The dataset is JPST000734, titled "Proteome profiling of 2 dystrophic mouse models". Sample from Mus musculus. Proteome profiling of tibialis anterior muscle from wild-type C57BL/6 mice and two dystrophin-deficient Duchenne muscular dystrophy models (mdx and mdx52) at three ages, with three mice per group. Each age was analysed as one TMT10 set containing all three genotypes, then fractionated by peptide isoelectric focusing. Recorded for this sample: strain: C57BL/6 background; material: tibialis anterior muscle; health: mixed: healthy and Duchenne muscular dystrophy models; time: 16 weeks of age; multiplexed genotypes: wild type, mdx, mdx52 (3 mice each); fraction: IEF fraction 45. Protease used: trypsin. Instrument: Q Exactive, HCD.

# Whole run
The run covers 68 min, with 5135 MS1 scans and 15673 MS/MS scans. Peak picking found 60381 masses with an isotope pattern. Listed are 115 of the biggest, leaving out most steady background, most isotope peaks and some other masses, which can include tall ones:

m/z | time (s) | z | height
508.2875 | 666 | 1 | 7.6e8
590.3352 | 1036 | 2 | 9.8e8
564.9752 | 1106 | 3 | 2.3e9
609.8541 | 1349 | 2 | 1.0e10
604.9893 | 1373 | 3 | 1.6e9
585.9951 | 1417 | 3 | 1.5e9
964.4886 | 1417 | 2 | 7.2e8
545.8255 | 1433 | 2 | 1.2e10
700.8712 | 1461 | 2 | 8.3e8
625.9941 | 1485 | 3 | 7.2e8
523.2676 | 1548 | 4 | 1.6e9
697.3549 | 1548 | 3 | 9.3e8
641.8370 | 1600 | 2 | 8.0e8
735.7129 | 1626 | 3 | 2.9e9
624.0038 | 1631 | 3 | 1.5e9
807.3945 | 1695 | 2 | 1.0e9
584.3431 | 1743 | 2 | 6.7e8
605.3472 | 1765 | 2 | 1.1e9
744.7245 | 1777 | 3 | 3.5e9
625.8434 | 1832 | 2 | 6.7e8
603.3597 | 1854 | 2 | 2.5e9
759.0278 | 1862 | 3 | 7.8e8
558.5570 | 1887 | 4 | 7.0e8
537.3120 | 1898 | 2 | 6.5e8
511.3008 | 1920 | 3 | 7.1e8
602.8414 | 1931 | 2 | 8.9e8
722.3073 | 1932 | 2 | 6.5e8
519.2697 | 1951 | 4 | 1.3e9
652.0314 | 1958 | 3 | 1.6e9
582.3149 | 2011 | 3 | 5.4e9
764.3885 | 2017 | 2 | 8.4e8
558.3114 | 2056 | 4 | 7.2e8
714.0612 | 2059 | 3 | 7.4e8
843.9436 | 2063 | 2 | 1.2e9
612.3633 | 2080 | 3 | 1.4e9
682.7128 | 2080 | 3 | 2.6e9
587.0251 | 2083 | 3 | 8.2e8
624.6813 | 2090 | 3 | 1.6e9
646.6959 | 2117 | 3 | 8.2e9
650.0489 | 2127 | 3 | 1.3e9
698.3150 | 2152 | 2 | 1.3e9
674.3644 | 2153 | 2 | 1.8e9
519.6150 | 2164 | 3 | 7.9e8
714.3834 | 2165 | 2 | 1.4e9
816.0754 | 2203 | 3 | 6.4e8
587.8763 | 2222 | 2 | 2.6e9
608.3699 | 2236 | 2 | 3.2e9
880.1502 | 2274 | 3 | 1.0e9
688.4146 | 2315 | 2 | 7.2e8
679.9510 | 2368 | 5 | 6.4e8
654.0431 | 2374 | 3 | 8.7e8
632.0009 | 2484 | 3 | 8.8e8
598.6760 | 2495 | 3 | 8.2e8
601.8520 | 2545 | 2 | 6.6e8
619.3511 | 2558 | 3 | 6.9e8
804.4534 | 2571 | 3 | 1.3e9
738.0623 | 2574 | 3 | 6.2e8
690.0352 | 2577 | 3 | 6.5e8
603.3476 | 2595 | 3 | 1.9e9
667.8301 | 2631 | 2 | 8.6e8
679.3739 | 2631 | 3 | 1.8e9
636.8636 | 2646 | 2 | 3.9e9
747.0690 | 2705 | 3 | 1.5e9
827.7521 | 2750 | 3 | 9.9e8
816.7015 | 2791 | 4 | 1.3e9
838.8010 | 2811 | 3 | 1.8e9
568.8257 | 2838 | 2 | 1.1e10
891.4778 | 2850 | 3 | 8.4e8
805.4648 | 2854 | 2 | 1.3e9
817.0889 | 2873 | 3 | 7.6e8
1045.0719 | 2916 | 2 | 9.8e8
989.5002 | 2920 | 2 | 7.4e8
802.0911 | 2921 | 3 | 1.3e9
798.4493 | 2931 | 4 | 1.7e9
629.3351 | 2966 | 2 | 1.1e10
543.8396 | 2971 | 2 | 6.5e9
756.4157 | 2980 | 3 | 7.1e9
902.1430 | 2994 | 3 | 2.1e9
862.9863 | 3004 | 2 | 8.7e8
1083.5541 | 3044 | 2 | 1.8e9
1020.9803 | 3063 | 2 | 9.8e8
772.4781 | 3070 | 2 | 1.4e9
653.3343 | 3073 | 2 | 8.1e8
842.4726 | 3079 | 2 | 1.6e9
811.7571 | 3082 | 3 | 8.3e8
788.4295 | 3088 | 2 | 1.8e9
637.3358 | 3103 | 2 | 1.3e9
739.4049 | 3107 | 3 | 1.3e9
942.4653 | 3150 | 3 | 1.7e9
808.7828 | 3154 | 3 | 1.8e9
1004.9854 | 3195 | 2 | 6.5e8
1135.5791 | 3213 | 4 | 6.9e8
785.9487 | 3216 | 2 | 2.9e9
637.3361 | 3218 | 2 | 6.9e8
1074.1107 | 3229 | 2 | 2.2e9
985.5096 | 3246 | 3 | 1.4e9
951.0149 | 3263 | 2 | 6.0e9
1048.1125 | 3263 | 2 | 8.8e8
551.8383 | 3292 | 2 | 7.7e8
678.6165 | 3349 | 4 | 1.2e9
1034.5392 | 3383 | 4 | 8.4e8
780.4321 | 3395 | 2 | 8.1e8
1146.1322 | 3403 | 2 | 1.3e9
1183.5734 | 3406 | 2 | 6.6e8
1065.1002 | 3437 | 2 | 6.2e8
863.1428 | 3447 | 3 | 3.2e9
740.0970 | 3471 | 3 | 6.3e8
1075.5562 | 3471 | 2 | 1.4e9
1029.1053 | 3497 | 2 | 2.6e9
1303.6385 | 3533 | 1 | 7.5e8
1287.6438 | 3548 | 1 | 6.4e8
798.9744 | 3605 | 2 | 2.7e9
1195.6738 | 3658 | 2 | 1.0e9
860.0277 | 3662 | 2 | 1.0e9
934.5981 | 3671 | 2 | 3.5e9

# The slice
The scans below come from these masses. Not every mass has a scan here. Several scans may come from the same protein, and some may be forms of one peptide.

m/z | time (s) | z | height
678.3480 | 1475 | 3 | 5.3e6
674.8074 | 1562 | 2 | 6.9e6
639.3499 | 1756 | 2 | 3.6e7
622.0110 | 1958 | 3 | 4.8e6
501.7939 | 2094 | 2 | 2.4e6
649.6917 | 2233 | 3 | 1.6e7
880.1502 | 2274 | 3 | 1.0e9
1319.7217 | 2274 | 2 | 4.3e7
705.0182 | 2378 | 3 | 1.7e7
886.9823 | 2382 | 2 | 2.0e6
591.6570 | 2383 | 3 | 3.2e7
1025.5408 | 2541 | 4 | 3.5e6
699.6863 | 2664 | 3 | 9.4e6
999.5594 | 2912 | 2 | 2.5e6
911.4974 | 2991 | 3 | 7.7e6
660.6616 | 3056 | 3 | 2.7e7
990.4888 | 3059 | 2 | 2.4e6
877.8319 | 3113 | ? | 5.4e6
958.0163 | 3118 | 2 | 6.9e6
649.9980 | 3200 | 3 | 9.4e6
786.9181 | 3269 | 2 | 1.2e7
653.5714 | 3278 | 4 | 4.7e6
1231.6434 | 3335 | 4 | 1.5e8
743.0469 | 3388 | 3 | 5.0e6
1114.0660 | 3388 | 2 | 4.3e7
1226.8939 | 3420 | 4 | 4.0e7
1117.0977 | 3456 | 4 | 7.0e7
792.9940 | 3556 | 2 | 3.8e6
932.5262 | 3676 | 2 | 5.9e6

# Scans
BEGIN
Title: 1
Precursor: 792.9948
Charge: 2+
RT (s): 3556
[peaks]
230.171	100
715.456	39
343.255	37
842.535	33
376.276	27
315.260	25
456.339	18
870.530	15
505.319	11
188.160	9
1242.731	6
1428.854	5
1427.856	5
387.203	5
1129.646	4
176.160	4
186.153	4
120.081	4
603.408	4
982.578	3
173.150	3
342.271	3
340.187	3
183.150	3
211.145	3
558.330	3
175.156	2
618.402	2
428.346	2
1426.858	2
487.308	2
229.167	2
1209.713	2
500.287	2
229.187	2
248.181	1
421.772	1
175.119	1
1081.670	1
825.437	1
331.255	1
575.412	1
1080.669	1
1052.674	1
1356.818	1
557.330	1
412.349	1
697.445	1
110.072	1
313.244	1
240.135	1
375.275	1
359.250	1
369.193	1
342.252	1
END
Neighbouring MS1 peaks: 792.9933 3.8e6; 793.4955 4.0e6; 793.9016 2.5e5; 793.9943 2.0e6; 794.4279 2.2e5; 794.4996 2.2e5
Proposed peptide: [+229.1629]-ILFD[-18.0106]GIPLEK[+229.1629]
Confidence: 85%
Source protein: Methylmalonyl-CoA mutase, mitochondrial (Mmut, P16332)
Peaks accounted for: F immonium (120.08); internal IP-CO (183.15); internal IP (211.15); whole tag (230.17); a1+ (315.26); internal PLE (340.19); b1+ (343.26); y1-NH3+ (359.25); y1+ (376.28); a2+ (428.35); b2+ (456.34); y2-H2O+ (487.31); y2+ (505.32); a3+ (575.41); b3+ (603.41); y3+ (618.40); y4-H2O+ (697.45); y4+ (715.46); a6+ (842.54); b6+ (870.53); y7+ (982.58); a8+ (1052.67); b8+ (1080.67); b8+ iso1 (1081.67); y8+ (1129.65); b9+ (1209.71); y9+ (1242.73)

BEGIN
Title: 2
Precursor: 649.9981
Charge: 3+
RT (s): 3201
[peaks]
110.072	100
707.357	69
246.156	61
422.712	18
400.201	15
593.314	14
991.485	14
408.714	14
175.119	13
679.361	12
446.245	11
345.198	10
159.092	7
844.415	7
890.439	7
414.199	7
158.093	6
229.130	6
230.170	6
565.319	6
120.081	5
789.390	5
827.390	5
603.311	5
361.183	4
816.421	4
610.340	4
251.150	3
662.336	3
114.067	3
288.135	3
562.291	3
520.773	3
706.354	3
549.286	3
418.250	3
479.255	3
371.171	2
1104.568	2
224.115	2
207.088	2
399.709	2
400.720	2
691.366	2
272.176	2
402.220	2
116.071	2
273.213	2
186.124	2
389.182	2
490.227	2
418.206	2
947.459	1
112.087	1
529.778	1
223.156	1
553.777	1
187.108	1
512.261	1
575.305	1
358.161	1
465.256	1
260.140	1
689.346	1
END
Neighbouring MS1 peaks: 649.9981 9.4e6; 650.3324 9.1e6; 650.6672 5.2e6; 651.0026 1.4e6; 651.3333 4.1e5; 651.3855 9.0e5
Proposed peptide: [+229.1629]-DTFNHLTTWLEDAR
Confidence: 99%
Source protein: Ras-related protein Rab-2A (Rab2a, P53994)
Peaks accounted for: H immonium (110.07); R-NH3 immonium (112.09); F immonium (120.08); y1-NH3+ (158.09); W immonium (159.09); y1+ (175.12); internal HL-CO (223.16); y2-NH3+ (229.13); whole tag (230.17); y2+ (246.16); internal HL (251.15); internal TW-CO (260.14); internal TW (288.14); b1+ (345.20); internal LED (358.16); y3+ (361.18); internal TTW-H2O (371.17); internal TTW (389.18); b5-NH3++ (414.20); a2+ (418.25); b5++ (422.71); b2+ (446.25); b6++ (479.26); y4+ (490.23); internal FNHL (512.26); b7-H2O++ (520.77); b7++ (529.78); a3+ (565.32); b3-H2O+ (575.31); b3+ (593.31); y5+ (603.31); a4+ (679.36); b4-H2O+ (689.35); b4+ (707.36); y6+ (789.39); a5+ (816.42); b5-NH3+ (827.39); b5+ (844.42); y7+ (890.44); y8+ (991.49); y9+ (1104.57)

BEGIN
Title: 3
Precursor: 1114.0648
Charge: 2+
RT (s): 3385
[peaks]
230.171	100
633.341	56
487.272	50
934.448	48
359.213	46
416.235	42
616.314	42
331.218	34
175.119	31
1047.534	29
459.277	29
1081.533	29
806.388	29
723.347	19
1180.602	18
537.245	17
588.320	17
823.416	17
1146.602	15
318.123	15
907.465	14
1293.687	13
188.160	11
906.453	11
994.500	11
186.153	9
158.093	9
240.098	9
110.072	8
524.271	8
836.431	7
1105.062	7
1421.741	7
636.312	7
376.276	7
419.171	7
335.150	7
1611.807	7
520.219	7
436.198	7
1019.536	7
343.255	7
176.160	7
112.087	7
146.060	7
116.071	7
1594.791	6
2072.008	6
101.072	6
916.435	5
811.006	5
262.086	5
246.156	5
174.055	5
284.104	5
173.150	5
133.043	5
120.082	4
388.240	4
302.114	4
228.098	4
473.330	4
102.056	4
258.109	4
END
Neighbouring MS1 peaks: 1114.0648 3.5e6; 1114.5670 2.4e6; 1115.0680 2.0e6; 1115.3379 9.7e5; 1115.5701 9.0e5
Proposed peptide: [+229.1629]-EGAEW[+3.9949]QLVSSAISVTTC[+57.0215]R
Confidence: 90%
Source protein: Titin (Ttn, A2ASS6)
Peaks accounted for: Q immonium (101.07); E immonium (102.06); R-NH3 immonium (112.09); C(cam) immonium (133.04); y1-NH3+ (158.09); y1+ (175.12); whole tag (230.17); internal GAE-H2O (240.10); internal GAE (258.11); internal TC[+57.0215] (262.09); y2-NH3+ (318.12); a1+ (331.22); y2+ (335.15); b1+ (359.21); a2+ (388.24); b2+ (416.24); y3-NH3+ (419.17); y3+ (436.20); a3+ (459.28); b3+ (487.27); y4-NH3+ (520.22); y4+ (537.25); a4+ (588.32); b4+ (616.31); y5+ (636.31); y6+ (723.35); b5+ (806.39); y7+ (836.43); y16++ (906.45); y8+ (907.47); b6-H2O+ (916.44); b6+ (934.45); y9+ (994.50); a7+ (1019.54); b7+ (1047.53); y10+ (1081.53); precursor-H2O++ (1105.06); b8+ (1146.60); y11+ (1180.60); y12+ (1293.69); y13+ (1421.74); y14-NH3+ (1594.79); y14+ (1611.81)

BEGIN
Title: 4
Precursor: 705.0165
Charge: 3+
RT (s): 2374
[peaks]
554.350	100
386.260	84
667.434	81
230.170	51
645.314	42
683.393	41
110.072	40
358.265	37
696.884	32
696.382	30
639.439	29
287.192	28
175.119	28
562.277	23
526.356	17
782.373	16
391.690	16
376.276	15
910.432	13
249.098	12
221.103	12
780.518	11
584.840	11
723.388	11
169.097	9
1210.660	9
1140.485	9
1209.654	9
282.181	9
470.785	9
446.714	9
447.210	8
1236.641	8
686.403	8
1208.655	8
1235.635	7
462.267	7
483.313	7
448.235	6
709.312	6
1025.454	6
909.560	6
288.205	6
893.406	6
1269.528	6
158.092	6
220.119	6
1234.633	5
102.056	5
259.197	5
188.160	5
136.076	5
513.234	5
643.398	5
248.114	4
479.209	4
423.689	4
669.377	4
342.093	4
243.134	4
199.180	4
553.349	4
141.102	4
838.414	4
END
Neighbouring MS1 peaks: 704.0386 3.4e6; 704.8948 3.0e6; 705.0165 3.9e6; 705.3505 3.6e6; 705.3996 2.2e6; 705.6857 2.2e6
Proposed peptide: [+229.1629]-GVPALIEN[+0.9840]DQHM[+15.9949]NC[+57.0215]IR
Confidence: 60%
Other contenders: [+229.1629]-GVPALIENDQ[+0.9840]HM[+15.9949]NC[+57.0215]IR, probability 35%
Source protein: Glycogen debranching enzyme (Agl, F8VPN4)
Peaks accounted for (best match): E immonium (102.06); H immonium (110.07); internal PA-CO (141.10); y1-NH3+ (158.09); internal PA (169.10); y1+ (175.12); whole tag (230.17); internal IE (243.13); a1+ (259.20); internal PAL (282.18); b1+ (287.19); y2+ (288.21); a2+ (358.27); b2+ (386.26); y6-CH4SO++ (391.69); y6++ (423.69); y3+ (448.24); y7-NH3++ (479.21); b3+ (483.31); a4+ (526.36); b4+ (554.35); y4+ (562.28); a5+ (639.44); y5-CH4SO+ (645.31); b5+ (667.43); y5+ (709.31); b6+ (780.52); y6-CH4SO+ (782.37); b7+ (909.56); y7-CH4SO+ (910.43); y8-CH4SO+ (1025.45); y9-CH4SO+ (1140.49); y10-CH4SO+ (1269.53)

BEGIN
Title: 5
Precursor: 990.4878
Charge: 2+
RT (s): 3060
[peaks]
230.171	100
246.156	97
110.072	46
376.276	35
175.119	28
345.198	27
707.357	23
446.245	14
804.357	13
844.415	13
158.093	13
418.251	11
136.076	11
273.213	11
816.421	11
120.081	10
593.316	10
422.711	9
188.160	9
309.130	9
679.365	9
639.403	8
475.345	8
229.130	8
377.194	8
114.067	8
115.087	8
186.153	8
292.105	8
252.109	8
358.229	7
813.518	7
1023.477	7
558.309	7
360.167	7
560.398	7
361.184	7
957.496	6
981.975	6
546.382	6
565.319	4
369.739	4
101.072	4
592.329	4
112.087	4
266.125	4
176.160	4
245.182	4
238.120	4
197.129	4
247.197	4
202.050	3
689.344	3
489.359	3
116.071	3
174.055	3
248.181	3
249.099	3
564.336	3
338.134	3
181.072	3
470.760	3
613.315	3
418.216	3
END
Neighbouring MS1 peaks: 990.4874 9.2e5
Against scan 2, the neutral mass is about 31.99 Da heavier. The peaks in common include scan 2's b1+, b2+, b3+, b4+, b5+, y1+, y2+ and y3+. Shifted by that mass: that scan's y8+ to 1023.48.
Proposed peptide: [+229.1629]-DTFNHLTTW[+31.9898]LEDAR
Confidence: 85%
Source protein: Ras-related protein Rab-2A (Rab2a, P53994)
Peaks accounted for: H immonium (110.07); R-NH3 immonium (112.09); F immonium (120.08); y1-NH3+ (158.09); y1+ (175.12); y2-NH3+ (229.13); whole tag (230.17); y2+ (246.16); internal NH (252.11); b1+ (345.20); y3+ (361.18); a2+ (418.25); b2+ (446.25); a3+ (565.32); b3+ (593.32); a4+ (679.37); b4+ (707.36); y6-NH3+ (804.36); a5+ (816.42); b5+ (844.42); b6+ (957.50); precursor-NH3++ (981.98); y8+ (1023.48)

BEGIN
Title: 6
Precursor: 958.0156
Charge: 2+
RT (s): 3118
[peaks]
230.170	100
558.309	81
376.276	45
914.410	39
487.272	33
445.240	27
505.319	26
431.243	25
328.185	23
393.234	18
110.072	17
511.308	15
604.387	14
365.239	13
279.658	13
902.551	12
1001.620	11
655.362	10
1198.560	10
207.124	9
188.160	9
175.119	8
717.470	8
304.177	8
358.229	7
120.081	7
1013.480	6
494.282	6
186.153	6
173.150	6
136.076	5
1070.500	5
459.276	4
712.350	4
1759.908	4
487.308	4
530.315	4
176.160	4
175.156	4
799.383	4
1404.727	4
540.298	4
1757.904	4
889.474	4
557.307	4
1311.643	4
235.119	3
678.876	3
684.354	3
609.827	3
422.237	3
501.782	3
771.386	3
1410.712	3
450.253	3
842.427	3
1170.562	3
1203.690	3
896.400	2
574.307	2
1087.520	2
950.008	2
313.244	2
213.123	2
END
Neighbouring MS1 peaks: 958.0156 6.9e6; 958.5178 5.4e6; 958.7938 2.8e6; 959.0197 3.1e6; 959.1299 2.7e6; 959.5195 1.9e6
Proposed peptide: [+229.1629]-YTW[+31.9898]SDVGQLVEK[+229.1629]
Confidence: 90%
Source protein: Glycogen debranching enzyme (Agl, F8VPN4)
Peaks accounted for: Y immonium (136.08); whole tag (230.17); a1+ (365.24); y1+ (376.28); b1+ (393.23); y2-H2O+ (487.31); b2+ (494.28); y2+ (505.32); y3+ (604.39); a3+ (684.35); b3+ (712.35); y4+ (717.47); a4+ (771.39); b4+ (799.38); b5-H2O+ (896.40); y6+ (902.55); b5+ (914.41); y7+ (1001.62); b6+ (1013.48); b7+ (1070.50); a8+ (1170.56); b8+ (1198.56); y9+ (1203.69); b9+ (1311.64); y10-NH3+ (1404.73); b10+ (1410.71)

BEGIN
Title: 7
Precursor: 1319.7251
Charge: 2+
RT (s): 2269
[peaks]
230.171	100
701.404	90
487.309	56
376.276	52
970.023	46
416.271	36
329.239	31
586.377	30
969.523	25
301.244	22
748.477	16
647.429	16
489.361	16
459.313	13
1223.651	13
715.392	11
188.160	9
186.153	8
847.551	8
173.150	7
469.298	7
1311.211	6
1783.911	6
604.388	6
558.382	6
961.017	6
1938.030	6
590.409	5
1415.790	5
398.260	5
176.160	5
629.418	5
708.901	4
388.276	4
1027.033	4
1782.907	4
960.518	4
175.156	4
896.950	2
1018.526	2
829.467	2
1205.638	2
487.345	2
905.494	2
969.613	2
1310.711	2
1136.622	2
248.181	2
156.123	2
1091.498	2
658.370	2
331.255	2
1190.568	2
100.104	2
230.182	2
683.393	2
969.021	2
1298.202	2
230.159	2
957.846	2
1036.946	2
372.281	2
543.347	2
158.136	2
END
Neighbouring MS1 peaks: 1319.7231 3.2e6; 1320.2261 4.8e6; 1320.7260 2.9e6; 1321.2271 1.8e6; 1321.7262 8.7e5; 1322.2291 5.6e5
Proposed peptide: [+229.1629]-VSAVN[+0.9840]GAGK[+229.1629]GDSC[+57.0215]EVTGTIK[+229.1629]
Confidence: 99%
Source protein: Titin (Ttn, A2ASS6)
Peaks accounted for: whole tag (230.17); a1+ (301.24); b1+ (329.24); y1+ (376.28); a2+ (388.28); b2-H2O+ (398.26); b2+ (416.27); a3+ (459.31); b3-H2O+ (469.30); b3+ (487.31); y2+ (489.36); internal GAGK[+229.1629] (543.35); a4+ (558.38); b4+ (586.38); y3+ (590.41); y4-H2O+ (629.42); y4+ (647.43); b5-H2O+ (683.39); b5+ (701.40); y5+ (748.48); b7+ (829.47); y6+ (847.55); y13++ (905.49); y15-H2O++ (960.52); y15-NH3++ (961.02); y15++ (969.52); y15++ iso1 (970.02); y16-NH3++ (1018.53); y16++ (1027.03); y8+ (1136.62); y9-H2O+ (1205.64); y9+ (1223.65); precursor-H2O++ (1310.71); precursor-NH3++ (1311.21); b11+ (1415.79); y15+ (1938.03)

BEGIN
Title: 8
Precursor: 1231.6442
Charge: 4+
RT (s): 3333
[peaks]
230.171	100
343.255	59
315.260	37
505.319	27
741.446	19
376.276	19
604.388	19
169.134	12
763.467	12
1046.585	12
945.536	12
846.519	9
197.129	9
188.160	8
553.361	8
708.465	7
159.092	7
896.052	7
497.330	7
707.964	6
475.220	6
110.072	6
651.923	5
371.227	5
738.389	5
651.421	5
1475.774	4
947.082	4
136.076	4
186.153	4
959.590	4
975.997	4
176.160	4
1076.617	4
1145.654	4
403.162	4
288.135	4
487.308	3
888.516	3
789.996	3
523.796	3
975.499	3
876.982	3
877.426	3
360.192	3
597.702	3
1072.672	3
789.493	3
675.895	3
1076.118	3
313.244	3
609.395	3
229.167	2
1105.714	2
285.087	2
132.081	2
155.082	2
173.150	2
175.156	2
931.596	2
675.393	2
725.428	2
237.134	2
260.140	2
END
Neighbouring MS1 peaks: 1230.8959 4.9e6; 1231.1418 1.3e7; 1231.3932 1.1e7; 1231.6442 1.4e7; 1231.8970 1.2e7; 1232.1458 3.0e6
Proposed peptide: [+229.1629]-IPGPPGK[+229.1629]PVIYNVTSDGM[+15.9949]SLTWDAPVYDGGSEVTGFHVEK[+229.1629] isolated at M+3
Confidence: 70%
Other contenders: [+229.1629]-IPGPPGK[+229.1629]PVIYNVTSDGMSLTW[+15.9949]DAPVYDGGSEVTGFHVEK[+229.1629] isolated at M+3, probability 25%
Source protein: Titin (Ttn, A2ASS6)
Peaks accounted for (best match): H immonium (110.07); Y immonium (136.08); internal PG (155.08); W immonium (159.09); internal PV-CO (169.13); internal PV (197.13); whole tag (230.17); internal HV (237.13); internal TW-CO (260.14); internal TW (288.14); a1+ (315.26); b1+ (343.26); internal PVY (360.19); y4++ (371.23); y1+ (376.28); internal TWD (403.16); internal PVYD (475.22); y2-H2O+ (487.31); b3+ (497.33); y2+ (505.32); y7++ (523.80); b7++ (553.36); y3+ (604.39); internal PPGK[+229.1629] (609.40); b9++ (651.42); b9++ iso1 (651.92); b10++ (707.96); internal PGK[+229.1629]PV (708.47); y12++ (738.39); y4+ (741.45); internal PGPPGK[+229.1629] (763.47); b11++ (789.49); b11++ iso1 (790.00); b12++ (846.52); y5+ (888.52); b13++ (896.05); y6+ (945.54); y16++ (975.50); y16++ iso1 (976.00); y7+ (1046.59); b17++ (1076.12); b17++ iso1 (1076.62); b7+ (1105.71); y8+ (1145.65); y12+ (1475.77)

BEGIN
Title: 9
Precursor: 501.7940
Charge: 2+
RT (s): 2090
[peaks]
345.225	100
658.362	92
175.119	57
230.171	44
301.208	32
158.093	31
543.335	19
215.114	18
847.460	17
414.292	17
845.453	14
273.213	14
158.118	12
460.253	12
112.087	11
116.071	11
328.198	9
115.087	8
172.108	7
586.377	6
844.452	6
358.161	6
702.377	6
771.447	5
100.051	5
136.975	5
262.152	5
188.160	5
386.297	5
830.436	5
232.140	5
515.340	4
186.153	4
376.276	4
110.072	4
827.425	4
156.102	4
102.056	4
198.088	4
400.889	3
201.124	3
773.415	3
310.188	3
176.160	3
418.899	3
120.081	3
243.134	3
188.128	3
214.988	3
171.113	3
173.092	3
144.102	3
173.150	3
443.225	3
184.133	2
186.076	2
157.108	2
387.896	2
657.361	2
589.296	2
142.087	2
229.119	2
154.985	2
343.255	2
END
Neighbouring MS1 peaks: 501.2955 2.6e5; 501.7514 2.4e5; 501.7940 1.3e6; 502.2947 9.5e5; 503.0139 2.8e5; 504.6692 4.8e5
Proposed peptide: [+229.1629]-ALEDLGR
Confidence: 99%
Source protein: Long-chain-fatty-acid--CoA ligase 1 (Acsl1, P41216)
Peaks accounted for: E immonium (102.06); R-NH3 immonium (112.09); y1-H2O+ (157.11); y1-NH3+ (158.09); internal LG (171.11); y1+ (175.12); internal DL-CO (201.12); y2-NH3+ (215.11); internal DL (229.12); whole tag (230.17); y2+ (232.14); internal LE (243.13); a1+ (273.21); b1+ (301.21); y3-NH3+ (328.20); y3+ (345.23); internal LED (358.16); a2+ (386.30); b2+ (414.29); y4-NH3+ (443.23); y4+ (460.25); a3+ (515.34); b3+ (543.34); y5+ (589.30); b4+ (658.36); y6+ (702.38); b5+ (771.45)

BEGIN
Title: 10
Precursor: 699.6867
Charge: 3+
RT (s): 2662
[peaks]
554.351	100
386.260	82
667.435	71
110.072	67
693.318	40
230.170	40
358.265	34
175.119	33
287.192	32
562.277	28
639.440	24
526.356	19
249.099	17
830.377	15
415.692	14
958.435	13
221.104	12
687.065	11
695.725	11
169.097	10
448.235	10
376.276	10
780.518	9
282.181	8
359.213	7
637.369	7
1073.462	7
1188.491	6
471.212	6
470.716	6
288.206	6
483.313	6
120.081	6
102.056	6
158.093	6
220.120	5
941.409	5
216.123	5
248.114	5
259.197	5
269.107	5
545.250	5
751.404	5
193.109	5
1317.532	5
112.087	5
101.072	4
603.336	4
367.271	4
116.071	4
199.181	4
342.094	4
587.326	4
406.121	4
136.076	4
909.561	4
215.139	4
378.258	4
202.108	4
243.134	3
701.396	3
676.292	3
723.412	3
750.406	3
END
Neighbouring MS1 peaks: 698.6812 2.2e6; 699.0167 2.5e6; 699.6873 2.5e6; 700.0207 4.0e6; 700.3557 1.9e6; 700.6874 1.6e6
Proposed peptide: [+229.1629]-GVPALIEN[+0.9840]DQHMNC[+57.0215]IR
Confidence: 99%
Source protein: Glycogen debranching enzyme (Agl, F8VPN4)
Peaks accounted for: Q immonium (101.07); E immonium (102.06); H immonium (110.07); R-NH3 immonium (112.09); y1-NH3+ (158.09); internal PA (169.10); y1+ (175.12); internal IE-CO (215.14); whole tag (230.17); internal IE (243.13); a1+ (259.20); internal HM (269.11); internal PAL (282.18); b1+ (287.19); y2+ (288.21); a2+ (358.27); b2+ (386.26); internal MNC[+57.0215] (406.12); y6++ (415.69); y3+ (448.24); y7-NH3++ (471.21); b3+ (483.31); a4+ (526.36); y4-NH3+ (545.25); b4+ (554.35); y4+ (562.28); a5+ (639.44); b5+ (667.44); y5-NH3+ (676.29); y5+ (693.32); b6+ (780.52); y6+ (830.38); b7+ (909.56); y7-NH3+ (941.41); y7+ (958.44); y8+ (1073.46); y9+ (1188.49); y10+ (1317.53)

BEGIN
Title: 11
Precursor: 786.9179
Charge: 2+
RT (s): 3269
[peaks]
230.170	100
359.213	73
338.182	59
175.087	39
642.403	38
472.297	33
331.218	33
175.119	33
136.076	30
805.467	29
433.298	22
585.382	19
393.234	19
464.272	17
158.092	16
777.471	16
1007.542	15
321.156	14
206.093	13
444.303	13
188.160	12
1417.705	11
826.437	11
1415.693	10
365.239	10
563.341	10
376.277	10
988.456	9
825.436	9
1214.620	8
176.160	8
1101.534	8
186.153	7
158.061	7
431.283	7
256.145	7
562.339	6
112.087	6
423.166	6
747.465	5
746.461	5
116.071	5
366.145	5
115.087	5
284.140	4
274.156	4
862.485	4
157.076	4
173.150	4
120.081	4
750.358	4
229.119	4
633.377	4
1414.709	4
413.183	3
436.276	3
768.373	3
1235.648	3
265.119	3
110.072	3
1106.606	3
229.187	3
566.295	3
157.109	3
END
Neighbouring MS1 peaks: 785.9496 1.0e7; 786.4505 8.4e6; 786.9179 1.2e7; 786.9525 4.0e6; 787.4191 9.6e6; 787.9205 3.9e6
Proposed peptide: [+229.1629]-EILGYW[+15.9949]VEYR
Confidence: 90%
Source protein: Titin (Ttn, A2ASS6)
Peaks accounted for: R-NH3 immonium (112.09); Y immonium (136.08); y1-H2O+ (157.11); y1-NH3+ (158.09); y1+ (175.12); internal VE (229.12); whole tag (230.17); y2-NH3+ (321.16); a1+ (331.22); y2+ (338.18); b1+ (359.21); internal YW[+15.9949] (366.15); internal GYW[+15.9949] (423.17); a2+ (444.30); b2+ (472.30); y4+ (566.30); b3+ (585.38); b4+ (642.40); y5-H2O+ (750.36); y5+ (768.37); a5+ (777.47); b5+ (805.47); y7+ (988.46); b6+ (1007.54); y8+ (1101.53); b7+ (1106.61); y9+ (1214.62); b8+ (1235.65)

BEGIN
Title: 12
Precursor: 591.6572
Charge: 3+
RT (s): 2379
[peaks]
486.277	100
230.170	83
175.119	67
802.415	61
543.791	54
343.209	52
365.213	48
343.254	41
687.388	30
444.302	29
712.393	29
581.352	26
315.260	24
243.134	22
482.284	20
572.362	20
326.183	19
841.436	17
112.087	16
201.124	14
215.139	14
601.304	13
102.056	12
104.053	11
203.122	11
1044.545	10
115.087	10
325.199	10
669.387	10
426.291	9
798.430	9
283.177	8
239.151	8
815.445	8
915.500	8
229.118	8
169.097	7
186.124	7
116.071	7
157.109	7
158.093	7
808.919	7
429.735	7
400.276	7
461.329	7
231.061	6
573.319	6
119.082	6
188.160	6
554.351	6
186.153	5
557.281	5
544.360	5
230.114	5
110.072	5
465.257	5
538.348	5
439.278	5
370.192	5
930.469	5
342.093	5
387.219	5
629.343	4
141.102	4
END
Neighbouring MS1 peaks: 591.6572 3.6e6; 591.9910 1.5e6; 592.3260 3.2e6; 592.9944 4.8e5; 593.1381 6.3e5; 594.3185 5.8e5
Proposed peptide: [+229.1629]-LTQDDLEMVRPAR
Confidence: 99%
Source protein: Titin (Ttn, A2ASS6)
Peaks accounted for: E immonium (102.06); M immonium (104.05); R-NH3 immonium (112.09); internal PA-CO (141.10); y1-H2O+ (157.11); y1-NH3+ (158.09); internal PA (169.10); y1+ (175.12); internal DL-CO (201.12); internal LE-CO (215.14); internal DL (229.12); internal TQ (230.11); whole tag (230.17); internal DD (231.06); internal LE (243.13); a1+ (315.26); y3-H2O+ (325.20); y3-NH3+ (326.18); y3+ (343.21); b1+ (343.25); y6++ (365.21); internal MVR (387.22); b2-H2O+ (426.29); y7++ (429.74); b2+ (444.30); y4-NH3+ (482.28); y8++ (486.28); y9++ (543.79); b3-H2O+ (554.35); b3+ (572.36); y5-NH3+ (581.35); y10++ (601.30); b4+ (687.39); y6-NH3+ (712.39); b5+ (802.42); y7-NH3+ (841.44); b6+ (915.50); b7+ (1044.55)

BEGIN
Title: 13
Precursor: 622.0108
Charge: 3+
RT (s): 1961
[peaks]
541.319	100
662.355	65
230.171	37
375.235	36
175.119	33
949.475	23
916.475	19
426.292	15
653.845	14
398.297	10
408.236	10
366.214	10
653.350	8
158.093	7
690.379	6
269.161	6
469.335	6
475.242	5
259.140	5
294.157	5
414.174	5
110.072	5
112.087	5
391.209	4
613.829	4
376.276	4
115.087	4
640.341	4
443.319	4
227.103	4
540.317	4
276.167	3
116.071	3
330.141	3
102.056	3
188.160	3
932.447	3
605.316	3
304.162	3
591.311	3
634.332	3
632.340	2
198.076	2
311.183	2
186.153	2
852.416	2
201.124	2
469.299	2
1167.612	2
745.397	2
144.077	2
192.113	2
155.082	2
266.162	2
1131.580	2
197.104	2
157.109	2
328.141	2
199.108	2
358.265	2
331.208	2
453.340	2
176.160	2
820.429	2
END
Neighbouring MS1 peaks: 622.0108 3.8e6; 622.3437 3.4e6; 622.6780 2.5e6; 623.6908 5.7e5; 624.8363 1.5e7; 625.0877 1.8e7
Proposed peptide: [+229.1629]-PVDPPGRPEVTDVTR
Confidence: 99%
Source protein: Titin (Ttn, A2ASS6)
Peaks accounted for: E immonium (102.06); R-NH3 immonium (112.09); internal PG (155.08); y1-H2O+ (157.11); y1-NH3+ (158.09); y1+ (175.12); internal PE-CO (199.11); internal VT (201.12); internal PE (227.10); whole tag (230.17); y2-NH3+ (259.14); y2+ (276.17); internal PGR (311.18); y3+ (375.24); a2+ (398.30); internal PPGR (408.24); b2+ (426.29); b3+ (541.32); y5+ (591.31); y11-NH3++ (605.32); y11++ (613.83); internal PPGRPE (634.33); y12-H2O++ (653.35); y12-NH3++ (653.85); y12++ (662.36); y6+ (690.38); b12++ (745.40); y8+ (916.48)

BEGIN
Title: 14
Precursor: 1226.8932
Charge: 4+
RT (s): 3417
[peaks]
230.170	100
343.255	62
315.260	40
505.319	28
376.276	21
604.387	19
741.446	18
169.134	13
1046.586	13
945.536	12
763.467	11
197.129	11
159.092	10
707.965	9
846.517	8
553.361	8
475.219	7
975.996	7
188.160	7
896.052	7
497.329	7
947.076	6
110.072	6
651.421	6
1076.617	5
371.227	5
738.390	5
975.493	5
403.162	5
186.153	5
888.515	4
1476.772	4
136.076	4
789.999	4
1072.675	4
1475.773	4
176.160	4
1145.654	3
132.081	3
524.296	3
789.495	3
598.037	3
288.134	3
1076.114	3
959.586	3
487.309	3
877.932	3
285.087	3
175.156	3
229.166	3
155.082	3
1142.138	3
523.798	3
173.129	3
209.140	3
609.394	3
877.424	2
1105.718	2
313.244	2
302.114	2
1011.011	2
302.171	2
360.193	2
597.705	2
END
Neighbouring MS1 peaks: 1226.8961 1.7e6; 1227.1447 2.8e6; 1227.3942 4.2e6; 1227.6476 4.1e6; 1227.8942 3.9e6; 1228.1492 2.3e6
Proposed peptide: [+229.1629]-IPGPPGK[+229.1629]PVIYNVTSDGMSLTWDAPVYDGGSEVTGFHVEK[+229.1629]
Confidence: 99%
Source protein: Titin (Ttn, A2ASS6)
Peaks accounted for: H immonium (110.07); Y immonium (136.08); internal PG (155.08); W immonium (159.09); internal PV-CO (169.13); internal PV (197.13); whole tag (230.17); internal TW (288.13); internal WD (302.11); internal SLT (302.17); a1+ (315.26); b1+ (343.26); internal PVY (360.19); y4++ (371.23); y1+ (376.28); internal TWD (403.16); internal PVYD (475.22); y2-H2O+ (487.31); b3+ (497.33); y2+ (505.32); y7++ (523.80); y7++ iso1 (524.30); b7++ (553.36); y3+ (604.39); internal PPGK[+229.1629] (609.39); b9++ (651.42); b10++ (707.97); y12++ (738.39); y4+ (741.45); internal PGPPGK[+229.1629] (763.47); b11++ (789.50); b11++ iso1 (790.00); b12++ (846.52); y5+ (888.52); b13++ (896.05); y6+ (945.54); y16++ (975.49); y16++ iso1 (976.00); y17++ (1011.01); y7+ (1046.59); b17++ (1076.11); b17++ iso1 (1076.62); b7+ (1105.72); y8+ (1145.65); y12+ (1475.77); y12+ iso1 (1476.77)

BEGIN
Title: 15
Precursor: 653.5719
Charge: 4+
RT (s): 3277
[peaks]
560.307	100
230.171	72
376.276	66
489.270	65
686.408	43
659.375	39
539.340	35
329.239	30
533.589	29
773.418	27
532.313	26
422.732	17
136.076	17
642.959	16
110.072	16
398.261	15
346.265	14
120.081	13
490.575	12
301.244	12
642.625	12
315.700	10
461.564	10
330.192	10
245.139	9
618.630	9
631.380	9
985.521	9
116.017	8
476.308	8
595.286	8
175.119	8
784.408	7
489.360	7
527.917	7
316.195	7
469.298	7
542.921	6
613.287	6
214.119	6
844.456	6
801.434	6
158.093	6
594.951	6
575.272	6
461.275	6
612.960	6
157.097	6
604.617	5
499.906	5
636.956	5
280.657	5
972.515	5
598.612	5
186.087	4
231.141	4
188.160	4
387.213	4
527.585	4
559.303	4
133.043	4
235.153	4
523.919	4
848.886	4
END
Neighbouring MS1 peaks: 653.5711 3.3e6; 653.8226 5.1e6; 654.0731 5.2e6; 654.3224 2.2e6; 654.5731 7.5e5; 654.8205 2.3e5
Proposed peptide: [+229.1629]-VC[+57.0215]AVNAAGVGPFSEPSDFYK[+229.1629] with a calcium ion in place of two protons (+37.947 Da); the site is not settled
Confidence: 90%
Source protein: Titin (Ttn, A2ASS6)
Peaks accounted for: F immonium (120.08); C(cam) immonium (133.04); Y immonium (136.08); internal GV (157.10); internal NA-CO (158.09); internal NA (186.09); internal VN (214.12); whole tag (230.17); a1+ (301.24); b1+ (329.24); y1+ (376.28); a2+ (461.28); b2+ (489.27); a3+ (532.31); y2+ (539.34); b3+ (560.31); a4+ (631.38); b4+ (659.38); y3+ (686.41); b5+ (773.42); y4-NH3+ (784.41); y4+ (801.43); b6+ (844.46); y13++ (848.89); b8+ (972.52); y6+ (985.52)

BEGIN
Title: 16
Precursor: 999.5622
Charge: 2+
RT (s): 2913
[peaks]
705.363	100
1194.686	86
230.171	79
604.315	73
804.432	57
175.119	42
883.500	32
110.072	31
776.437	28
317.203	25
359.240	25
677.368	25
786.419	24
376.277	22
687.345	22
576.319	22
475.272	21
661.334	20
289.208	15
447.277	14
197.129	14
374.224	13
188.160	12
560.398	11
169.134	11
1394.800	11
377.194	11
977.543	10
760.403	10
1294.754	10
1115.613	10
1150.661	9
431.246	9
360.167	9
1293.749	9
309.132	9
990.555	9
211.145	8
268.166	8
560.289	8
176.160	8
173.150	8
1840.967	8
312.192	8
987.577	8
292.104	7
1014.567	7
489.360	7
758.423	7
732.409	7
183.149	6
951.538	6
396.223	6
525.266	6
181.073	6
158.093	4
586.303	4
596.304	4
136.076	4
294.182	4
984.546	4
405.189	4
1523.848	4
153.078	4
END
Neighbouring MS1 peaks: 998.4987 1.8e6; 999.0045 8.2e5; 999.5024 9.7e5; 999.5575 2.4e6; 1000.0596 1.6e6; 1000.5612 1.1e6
Proposed peptide: [+229.1629]-SGTETVPLTPVAQEALR
Confidence: 99%
Source protein: Titin (Ttn, A2ASS6)
Peaks accounted for: y1-NH3+ (158.09); internal VP-CO (169.13); y1+ (175.12); internal PL-CO (183.15); internal VP (197.13); internal PL (211.15); whole tag (230.17); internal PVA (268.17); a1+ (289.21); internal PLT-H2O (294.18); internal PLT (312.19); b1+ (317.20); y3+ (359.24); b2+ (374.22); internal PVAQ (396.22); a3+ (447.28); b3+ (475.27); internal PVAQE (525.27); a4+ (576.32); b4-H2O+ (586.30); internal PVAQEA (596.30); b4+ (604.32); a5+ (677.37); b5-H2O+ (687.35); b5+ (705.36); a6+ (776.44); b6-H2O+ (786.42); b6+ (804.43); y8+ (883.50); y9+ (984.55); precursor-H2O++ (990.56); b8+ (1014.57); b9+ (1115.61); y11+ (1194.69); y12+ (1293.75); y12+ iso1 (1294.75); y13+ (1394.80); y14+ (1523.85)

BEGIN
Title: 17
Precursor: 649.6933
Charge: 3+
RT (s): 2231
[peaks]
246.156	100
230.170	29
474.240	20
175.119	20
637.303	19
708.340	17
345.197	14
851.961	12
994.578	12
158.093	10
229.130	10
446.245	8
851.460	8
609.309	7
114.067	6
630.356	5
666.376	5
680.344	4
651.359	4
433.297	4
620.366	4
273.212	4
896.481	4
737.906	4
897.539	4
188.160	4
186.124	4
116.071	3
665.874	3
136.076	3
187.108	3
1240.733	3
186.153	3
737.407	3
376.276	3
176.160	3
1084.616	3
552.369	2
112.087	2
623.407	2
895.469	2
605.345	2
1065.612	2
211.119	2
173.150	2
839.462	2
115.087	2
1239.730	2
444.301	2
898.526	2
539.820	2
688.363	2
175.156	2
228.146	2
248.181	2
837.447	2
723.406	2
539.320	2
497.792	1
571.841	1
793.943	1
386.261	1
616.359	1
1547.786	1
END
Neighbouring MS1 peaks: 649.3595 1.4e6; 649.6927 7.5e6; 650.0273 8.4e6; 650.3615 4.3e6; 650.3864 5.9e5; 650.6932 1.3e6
Proposed peptide: [+229.1629]-DEYAPPK[+229.1629]AE[+14.0157]LDAR
Confidence: 85%
Source protein: Titin (Ttn, A2ASS6)
Peaks accounted for: R-NH3 immonium (112.09); Y immonium (136.08); y1-NH3+ (158.09); y1+ (175.12); y2-H2O+ (228.15); y2-NH3+ (229.13); whole tag (230.17); y2+ (246.16); b1+ (345.20); a2+ (446.25); b2+ (474.24); internal PPK[+229.1629] (552.37); y8++ (571.84); a3+ (609.31); y9++ (620.37); internal APPK[+229.1629] (623.41); b7++ (630.36); b3+ (637.30); b8++ (665.87); b8++ iso1 (666.38); a4+ (680.34); y6+ (688.36); b4+ (708.34); b9++ (737.41); b9++ iso1 (737.91); b10++ (793.94); b11++ (851.46); b11++ iso1 (851.96); y9+ (1239.73)

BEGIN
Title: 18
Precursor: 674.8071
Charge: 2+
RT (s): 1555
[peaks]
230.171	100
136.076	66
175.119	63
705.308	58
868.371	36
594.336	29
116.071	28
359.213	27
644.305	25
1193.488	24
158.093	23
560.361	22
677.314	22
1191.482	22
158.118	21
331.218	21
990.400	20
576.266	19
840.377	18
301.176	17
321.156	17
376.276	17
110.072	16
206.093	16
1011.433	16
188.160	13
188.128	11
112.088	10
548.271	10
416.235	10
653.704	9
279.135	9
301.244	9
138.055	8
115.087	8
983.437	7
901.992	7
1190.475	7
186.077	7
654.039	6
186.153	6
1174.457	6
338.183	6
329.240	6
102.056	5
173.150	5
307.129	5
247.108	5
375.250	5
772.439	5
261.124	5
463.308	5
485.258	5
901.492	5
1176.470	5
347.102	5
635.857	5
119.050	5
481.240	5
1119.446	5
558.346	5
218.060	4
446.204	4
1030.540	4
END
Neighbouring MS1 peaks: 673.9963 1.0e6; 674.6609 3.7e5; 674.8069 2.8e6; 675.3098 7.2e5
Proposed peptide: [+229.1629]-EGC[+57.0215]EYE[+14.0157]YR
Confidence: 90%
Source protein: Titin (Ttn, A2ASS6)
Peaks accounted for: E immonium (102.06); R-NH3 immonium (112.09); Y immonium (136.08); y1-NH3+ (158.09); y1+ (175.12); internal GC[+57.0215] (218.06); whole tag (230.17); internal YE[+14.0157]-CO (279.14); internal YE[+14.0157] (307.13); y2-NH3+ (321.16); a1+ (331.22); y2+ (338.18); internal GC[+57.0215]E (347.10); b1+ (359.21); b2+ (416.24); y3+ (481.24); a3+ (548.27); b3+ (576.27); y4+ (644.31); a4+ (677.31); b4+ (705.31); a5+ (840.38); b5+ (868.37); a6+ (983.44); y7+ (990.40); b6+ (1011.43)

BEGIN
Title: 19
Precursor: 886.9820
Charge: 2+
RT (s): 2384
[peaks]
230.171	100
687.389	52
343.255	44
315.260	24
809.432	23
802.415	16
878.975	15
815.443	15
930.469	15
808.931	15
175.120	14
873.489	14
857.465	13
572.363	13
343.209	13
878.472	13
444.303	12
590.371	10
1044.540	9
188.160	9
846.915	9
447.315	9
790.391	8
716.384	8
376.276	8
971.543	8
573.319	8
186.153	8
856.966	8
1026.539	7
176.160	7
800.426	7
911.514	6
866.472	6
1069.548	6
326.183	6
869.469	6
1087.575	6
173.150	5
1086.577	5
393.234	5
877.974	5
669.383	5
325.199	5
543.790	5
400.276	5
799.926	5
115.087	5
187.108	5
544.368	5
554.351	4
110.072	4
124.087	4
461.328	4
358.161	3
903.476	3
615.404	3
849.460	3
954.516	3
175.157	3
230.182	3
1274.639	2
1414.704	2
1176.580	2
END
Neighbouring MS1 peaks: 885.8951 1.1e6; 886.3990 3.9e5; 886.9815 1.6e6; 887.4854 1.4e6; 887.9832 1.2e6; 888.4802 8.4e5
The same neutral mass as scan 12, at another charge and at about the same time. Recurring here: that scan's b2+, b3+, b4+, b5+, b7+, y1+, y3+ and y9++.
Proposed peptide: [+229.1629]-LTQDDLEMVRPAR
Confidence: 99%
Source protein: Titin (Ttn, A2ASS6)
Peaks accounted for: y1+ (175.12); whole tag (230.17); a1+ (315.26); y3-H2O+ (325.20); y3-NH3+ (326.18); y3+ (343.21); b1+ (343.26); internal DLE (358.16); b2+ (444.30); y9++ (543.79); a3+ (544.37); b3-H2O+ (554.35); b3+ (572.36); b4-H2O+ (669.38); b4+ (687.39); b12++ (799.93); b12++ iso1 (800.43); b5+ (802.42); precursor-H2O++ (877.97); precursor-NH3++ (878.47); precursor-NH3++ iso1 (878.98); y8-NH3+ (954.52); y8+ (971.54); b7-H2O+ (1026.54); b7+ (1044.54); y9-NH3+ (1069.55); y9+ (1086.58); y9+ iso1 (1087.58); b9+ (1274.64)

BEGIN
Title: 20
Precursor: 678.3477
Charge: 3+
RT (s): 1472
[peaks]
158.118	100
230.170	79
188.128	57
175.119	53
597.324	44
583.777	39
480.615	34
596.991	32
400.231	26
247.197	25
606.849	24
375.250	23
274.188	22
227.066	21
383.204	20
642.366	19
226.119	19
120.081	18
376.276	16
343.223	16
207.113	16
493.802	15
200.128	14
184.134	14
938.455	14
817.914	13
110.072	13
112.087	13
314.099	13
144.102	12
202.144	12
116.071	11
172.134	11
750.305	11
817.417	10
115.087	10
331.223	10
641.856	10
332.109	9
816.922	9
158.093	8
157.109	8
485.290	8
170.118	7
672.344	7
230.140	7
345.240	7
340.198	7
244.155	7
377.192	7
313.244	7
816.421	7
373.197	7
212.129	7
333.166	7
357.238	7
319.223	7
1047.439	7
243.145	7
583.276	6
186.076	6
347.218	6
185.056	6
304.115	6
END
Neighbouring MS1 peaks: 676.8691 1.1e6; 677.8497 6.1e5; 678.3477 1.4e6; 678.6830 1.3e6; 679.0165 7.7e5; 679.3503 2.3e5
Proposed peptide: [+42.0106]-SDSFDRAPEQTK[+229.1629]PQR
Confidence: 90%
Source protein: Polyadenylate-binding protein-interacting protein 1 (Paip1, Q8VE62)
Peaks accounted for: R-NH3 immonium (112.09); F immonium (120.08); y1-H2O+ (157.11); y1-NH3+ (158.09); y1+ (175.12); b2-H2O+ (227.07); whole tag (230.17); a3+ (304.12); b3-H2O+ (314.10); b3+ (332.11); y3-NH3+ (383.20); y3+ (400.23); y6-NH3++ (485.29); y6++ (493.80); y13+++ (596.99); y13+++ iso1 (597.32); y8++ (606.85); y9++ (642.37); precursor-H2O+++ (672.34); b6+ (750.31); b9+ (1047.44)

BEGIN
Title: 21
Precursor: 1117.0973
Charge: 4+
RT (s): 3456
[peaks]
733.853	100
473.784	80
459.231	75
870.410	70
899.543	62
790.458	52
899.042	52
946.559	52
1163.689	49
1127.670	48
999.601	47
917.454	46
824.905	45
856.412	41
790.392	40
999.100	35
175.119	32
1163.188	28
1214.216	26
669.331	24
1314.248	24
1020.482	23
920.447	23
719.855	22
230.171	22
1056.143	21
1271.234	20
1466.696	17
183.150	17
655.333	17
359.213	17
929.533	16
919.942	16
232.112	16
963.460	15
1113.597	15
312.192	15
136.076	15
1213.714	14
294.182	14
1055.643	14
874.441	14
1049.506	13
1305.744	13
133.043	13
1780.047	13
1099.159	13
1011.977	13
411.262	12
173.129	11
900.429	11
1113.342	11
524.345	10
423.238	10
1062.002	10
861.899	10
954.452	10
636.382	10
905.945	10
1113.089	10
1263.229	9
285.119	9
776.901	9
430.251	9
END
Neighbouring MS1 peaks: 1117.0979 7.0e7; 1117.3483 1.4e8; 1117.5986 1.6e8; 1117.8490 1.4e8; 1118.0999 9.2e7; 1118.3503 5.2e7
Proposed peptide: [+229.1629]-EASREDVGTYELC[+57.0215]VSNTAGSITVPITVIVLDRPGPPGPIR
Confidence: 99%
Source protein: Titin (Ttn, A2ASS6)
Peaks accounted for: C(cam) immonium (133.04); Y immonium (136.08); y1+ (175.12); whole tag (230.17); internal PIT-H2O (294.18); internal PIT (312.19); b1+ (359.21); internal ITVP (411.26); b2+ (430.25); b6++ (459.23); y9++ (473.78); internal PITVI (524.35); y6+ (636.38); b10++ (669.33); b11++ (733.85); b12++ (790.39); y8+ (790.46); b13-NH3++ (861.90); b13++ (870.41); y17++ (899.04); y17++ iso1 (899.54); b6-NH3+ (900.43); b6+ (917.45); b14++ (919.94); b14++ iso1 (920.45); y9-NH3+ (929.53); y9+ (946.56); b15-H2O++ (954.45); b15++ (963.46); y19++ (999.10); y19++ iso1 (999.60); b16-NH3++ (1011.98); b16++ (1020.48); y20++ (1055.64); y20++ iso1 (1056.14); b17-H2O++ (1062.00); y21++ (1099.16); y22++ (1127.67); y23++ (1163.19); y23++ iso1 (1163.69); y24++ (1213.71); y24++ iso1 (1214.22); y26-NH3++ (1305.74); y26++ (1314.25); b11+ (1466.70); y17-NH3+ (1780.05)

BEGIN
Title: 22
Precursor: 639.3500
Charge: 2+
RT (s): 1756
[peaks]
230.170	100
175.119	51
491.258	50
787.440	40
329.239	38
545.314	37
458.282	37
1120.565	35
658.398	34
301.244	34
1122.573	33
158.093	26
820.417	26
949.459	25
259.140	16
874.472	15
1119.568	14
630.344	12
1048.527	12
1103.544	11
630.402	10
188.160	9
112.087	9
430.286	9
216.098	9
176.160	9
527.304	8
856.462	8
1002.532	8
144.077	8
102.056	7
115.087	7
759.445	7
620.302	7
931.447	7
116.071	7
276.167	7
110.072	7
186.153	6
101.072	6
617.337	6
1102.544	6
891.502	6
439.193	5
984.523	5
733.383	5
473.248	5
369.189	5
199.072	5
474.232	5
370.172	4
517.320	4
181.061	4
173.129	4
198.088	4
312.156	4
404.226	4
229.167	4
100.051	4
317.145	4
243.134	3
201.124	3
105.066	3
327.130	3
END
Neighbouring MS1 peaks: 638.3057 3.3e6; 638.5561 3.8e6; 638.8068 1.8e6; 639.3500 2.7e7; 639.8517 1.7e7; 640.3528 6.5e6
Proposed peptide: [+229.1629]-VESLESQTR
Confidence: 99%
Source protein: C-Jun-amino-terminal kinase-interacting protein 4 (Spag9, Q58A65)
Peaks accounted for: Q immonium (101.07); E immonium (102.06); R-NH3 immonium (112.09); y1-NH3+ (158.09); internal SL-CO (173.13); y1+ (175.12); internal SQ-H2O (198.09); internal SL (201.12); internal SQ (216.10); whole tag (230.17); internal LE (243.13); y2-NH3+ (259.14); y2+ (276.17); a1+ (301.24); internal SQT (317.15); b1+ (329.24); y3+ (404.23); a2+ (430.29); b2+ (458.28); y4-H2O+ (473.25); y4-NH3+ (474.23); y4+ (491.26); a3+ (517.32); b3-H2O+ (527.30); b3+ (545.31); y5+ (620.30); precursor-H2O++ (630.34); a4+ (630.40); b4+ (658.40); y6+ (733.38); a5+ (759.45); b5+ (787.44); y7+ (820.42); b6-H2O+ (856.46); b6+ (874.47); y8-H2O+ (931.45); y8+ (949.46); b7-H2O+ (984.52); b7+ (1002.53)

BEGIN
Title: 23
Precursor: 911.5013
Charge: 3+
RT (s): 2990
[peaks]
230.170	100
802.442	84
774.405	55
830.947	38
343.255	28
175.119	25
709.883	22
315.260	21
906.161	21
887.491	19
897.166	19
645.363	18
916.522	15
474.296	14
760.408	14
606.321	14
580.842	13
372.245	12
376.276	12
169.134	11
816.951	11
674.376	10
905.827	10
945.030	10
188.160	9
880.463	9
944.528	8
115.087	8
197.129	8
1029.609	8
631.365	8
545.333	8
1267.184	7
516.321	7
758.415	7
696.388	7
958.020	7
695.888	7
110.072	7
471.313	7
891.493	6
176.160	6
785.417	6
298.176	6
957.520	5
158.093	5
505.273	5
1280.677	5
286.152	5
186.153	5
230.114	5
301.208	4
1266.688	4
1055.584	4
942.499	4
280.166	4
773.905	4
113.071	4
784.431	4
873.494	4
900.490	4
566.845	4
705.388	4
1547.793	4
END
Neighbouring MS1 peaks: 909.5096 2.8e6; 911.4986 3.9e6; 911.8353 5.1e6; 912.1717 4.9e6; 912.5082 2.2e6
Proposed peptide: [+229.1629]-IMAEK[+229.1629]EEEELLRPVTTTQR isolated at M+1
Confidence: 90%
Source protein: Titin (Ttn, A2ASS6)
Peaks accounted for: y1-NH3+ (158.09); internal PV-CO (169.13); y1+ (175.12); internal PV (197.13); internal TQ (230.11); whole tag (230.17); internal PVT-H2O (280.17); y2-NH3+ (286.15); internal PVT (298.18); a1+ (315.26); b1+ (343.26); b2+ (474.30); y4+ (505.27); b5++ (516.32); b3+ (545.33); b6++ (580.84); y5+ (606.32); b7++ (645.36); b4+ (674.38); y6+ (705.39); b8++ (709.88); b9++ (774.41); y7-H2O+ (784.43); y7-NH3+ (785.42); y7+ (802.44); b10++ (830.95); b11++ (887.49); b9+ (1547.79)

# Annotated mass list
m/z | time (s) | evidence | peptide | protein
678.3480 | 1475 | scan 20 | [+42.0106]-SDSFDRAPEQTK[+229.1629]PQR | Paip1
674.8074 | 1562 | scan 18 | [+229.1629]-EGC[+57.0215]EYE[+14.0157]YR | Ttn
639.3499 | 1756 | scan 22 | [+229.1629]-VESLESQTR | Spag9
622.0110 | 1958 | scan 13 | [+229.1629]-PVDPPGRPEVTDVTR | Ttn
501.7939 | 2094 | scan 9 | [+229.1629]-ALEDLGR | Acsl1
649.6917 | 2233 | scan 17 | [+229.1629]-DEYAPPK[+229.1629]AE[+14.0157]LDAR | Ttn
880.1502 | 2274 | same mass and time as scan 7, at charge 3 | [+229.1629]-VSAVN[+0.9840]GAGK[+229.1629]GDSC[+57.0215]EVTGTIK[+229.1629] | Ttn
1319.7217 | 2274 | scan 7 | [+229.1629]-VSAVN[+0.9840]GAGK[+229.1629]GDSC[+57.0215]EVTGTIK[+229.1629] | Ttn
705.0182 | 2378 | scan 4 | [+229.1629]-GVPALIEN[+0.9840]DQHM[+15.9949]NC[+57.0215]IR (site uncertain) | Agl
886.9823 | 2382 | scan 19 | [+229.1629]-LTQDDLEMVRPAR | Ttn
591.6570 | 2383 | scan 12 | [+229.1629]-LTQDDLEMVRPAR | Ttn
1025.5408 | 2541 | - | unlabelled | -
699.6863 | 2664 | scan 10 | [+229.1629]-GVPALIEN[+0.9840]DQHMNC[+57.0215]IR | Agl
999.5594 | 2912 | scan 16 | [+229.1629]-SGTETVPLTPVAQEALR | Ttn
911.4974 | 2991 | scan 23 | [+229.1629]-IMAEK[+229.1629]EEEELLRPVTTTQR isolated at M+1 | Ttn
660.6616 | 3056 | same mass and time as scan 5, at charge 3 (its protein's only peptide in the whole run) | [+229.1629]-DTFNHLTTW[+31.9898]LEDAR | Rab2a (rests on one peptide)
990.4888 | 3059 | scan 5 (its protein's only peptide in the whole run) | [+229.1629]-DTFNHLTTW[+31.9898]LEDAR | Rab2a (rests on one peptide)
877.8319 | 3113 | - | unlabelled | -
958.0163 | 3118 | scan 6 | [+229.1629]-YTW[+31.9898]SDVGQLVEK[+229.1629] | Agl
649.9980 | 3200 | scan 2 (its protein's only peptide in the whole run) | [+229.1629]-DTFNHLTTWLEDAR | Rab2a (rests on one peptide)
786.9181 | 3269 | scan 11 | [+229.1629]-EILGYW[+15.9949]VEYR | Ttn
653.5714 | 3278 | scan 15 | [+229.1629]-VC[+57.0215]AVNAAGVGPFSEPSDFYK[+229.1629], carrying a calcium ion in place of two protons (+37.947 Da) at an undetermined site | Ttn
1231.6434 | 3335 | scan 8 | [+229.1629]-IPGPPGK[+229.1629]PVIYNVTSDGM[+15.9949]SLTWDAPVYDGGSEVTGFHVEK[+229.1629] isolated at M+3 (site uncertain) | Ttn
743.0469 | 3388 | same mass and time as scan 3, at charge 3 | [+229.1629]-EGAEW[+3.9949]QLVSSAISVTTC[+57.0215]R | Ttn
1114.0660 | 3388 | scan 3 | [+229.1629]-EGAEW[+3.9949]QLVSSAISVTTC[+57.0215]R | Ttn
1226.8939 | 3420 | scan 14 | [+229.1629]-IPGPPGK[+229.1629]PVIYNVTSDGMSLTWDAPVYDGGSEVTGFHVEK[+229.1629] | Ttn
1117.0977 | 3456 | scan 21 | [+229.1629]-EASREDVGTYELC[+57.0215]VSNTAGSITVPITVIVLDRPGPPGPIR | Ttn
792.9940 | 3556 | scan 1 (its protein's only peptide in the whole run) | [+229.1629]-ILFD[-18.0106]GIPLEK[+229.1629] | Mmut (rests on one peptide)
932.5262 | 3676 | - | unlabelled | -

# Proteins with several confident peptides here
- Scans 3, 7, 8, 11, 12, 13, 14, 15, 16, 17, 18, 19, 21 and 23: 12 peptides of Titin (Ttn, A2ASS6). These scans cover residues 27245-27284, 27838-27845, 28929-28948, 29545-29584, 30117-30136, 30727-30741, 30828-30840, 32250-32259, 32556-32573, 33708-33724, 33844-33856 and 33985-34003 of its 35213 residues.
- Scans 4, 6 and 10: 2 peptides of Glycogen debranching enzyme (Agl, F8VPN4). These scans cover residues 192-203 and 270-285 of its 1532 residues.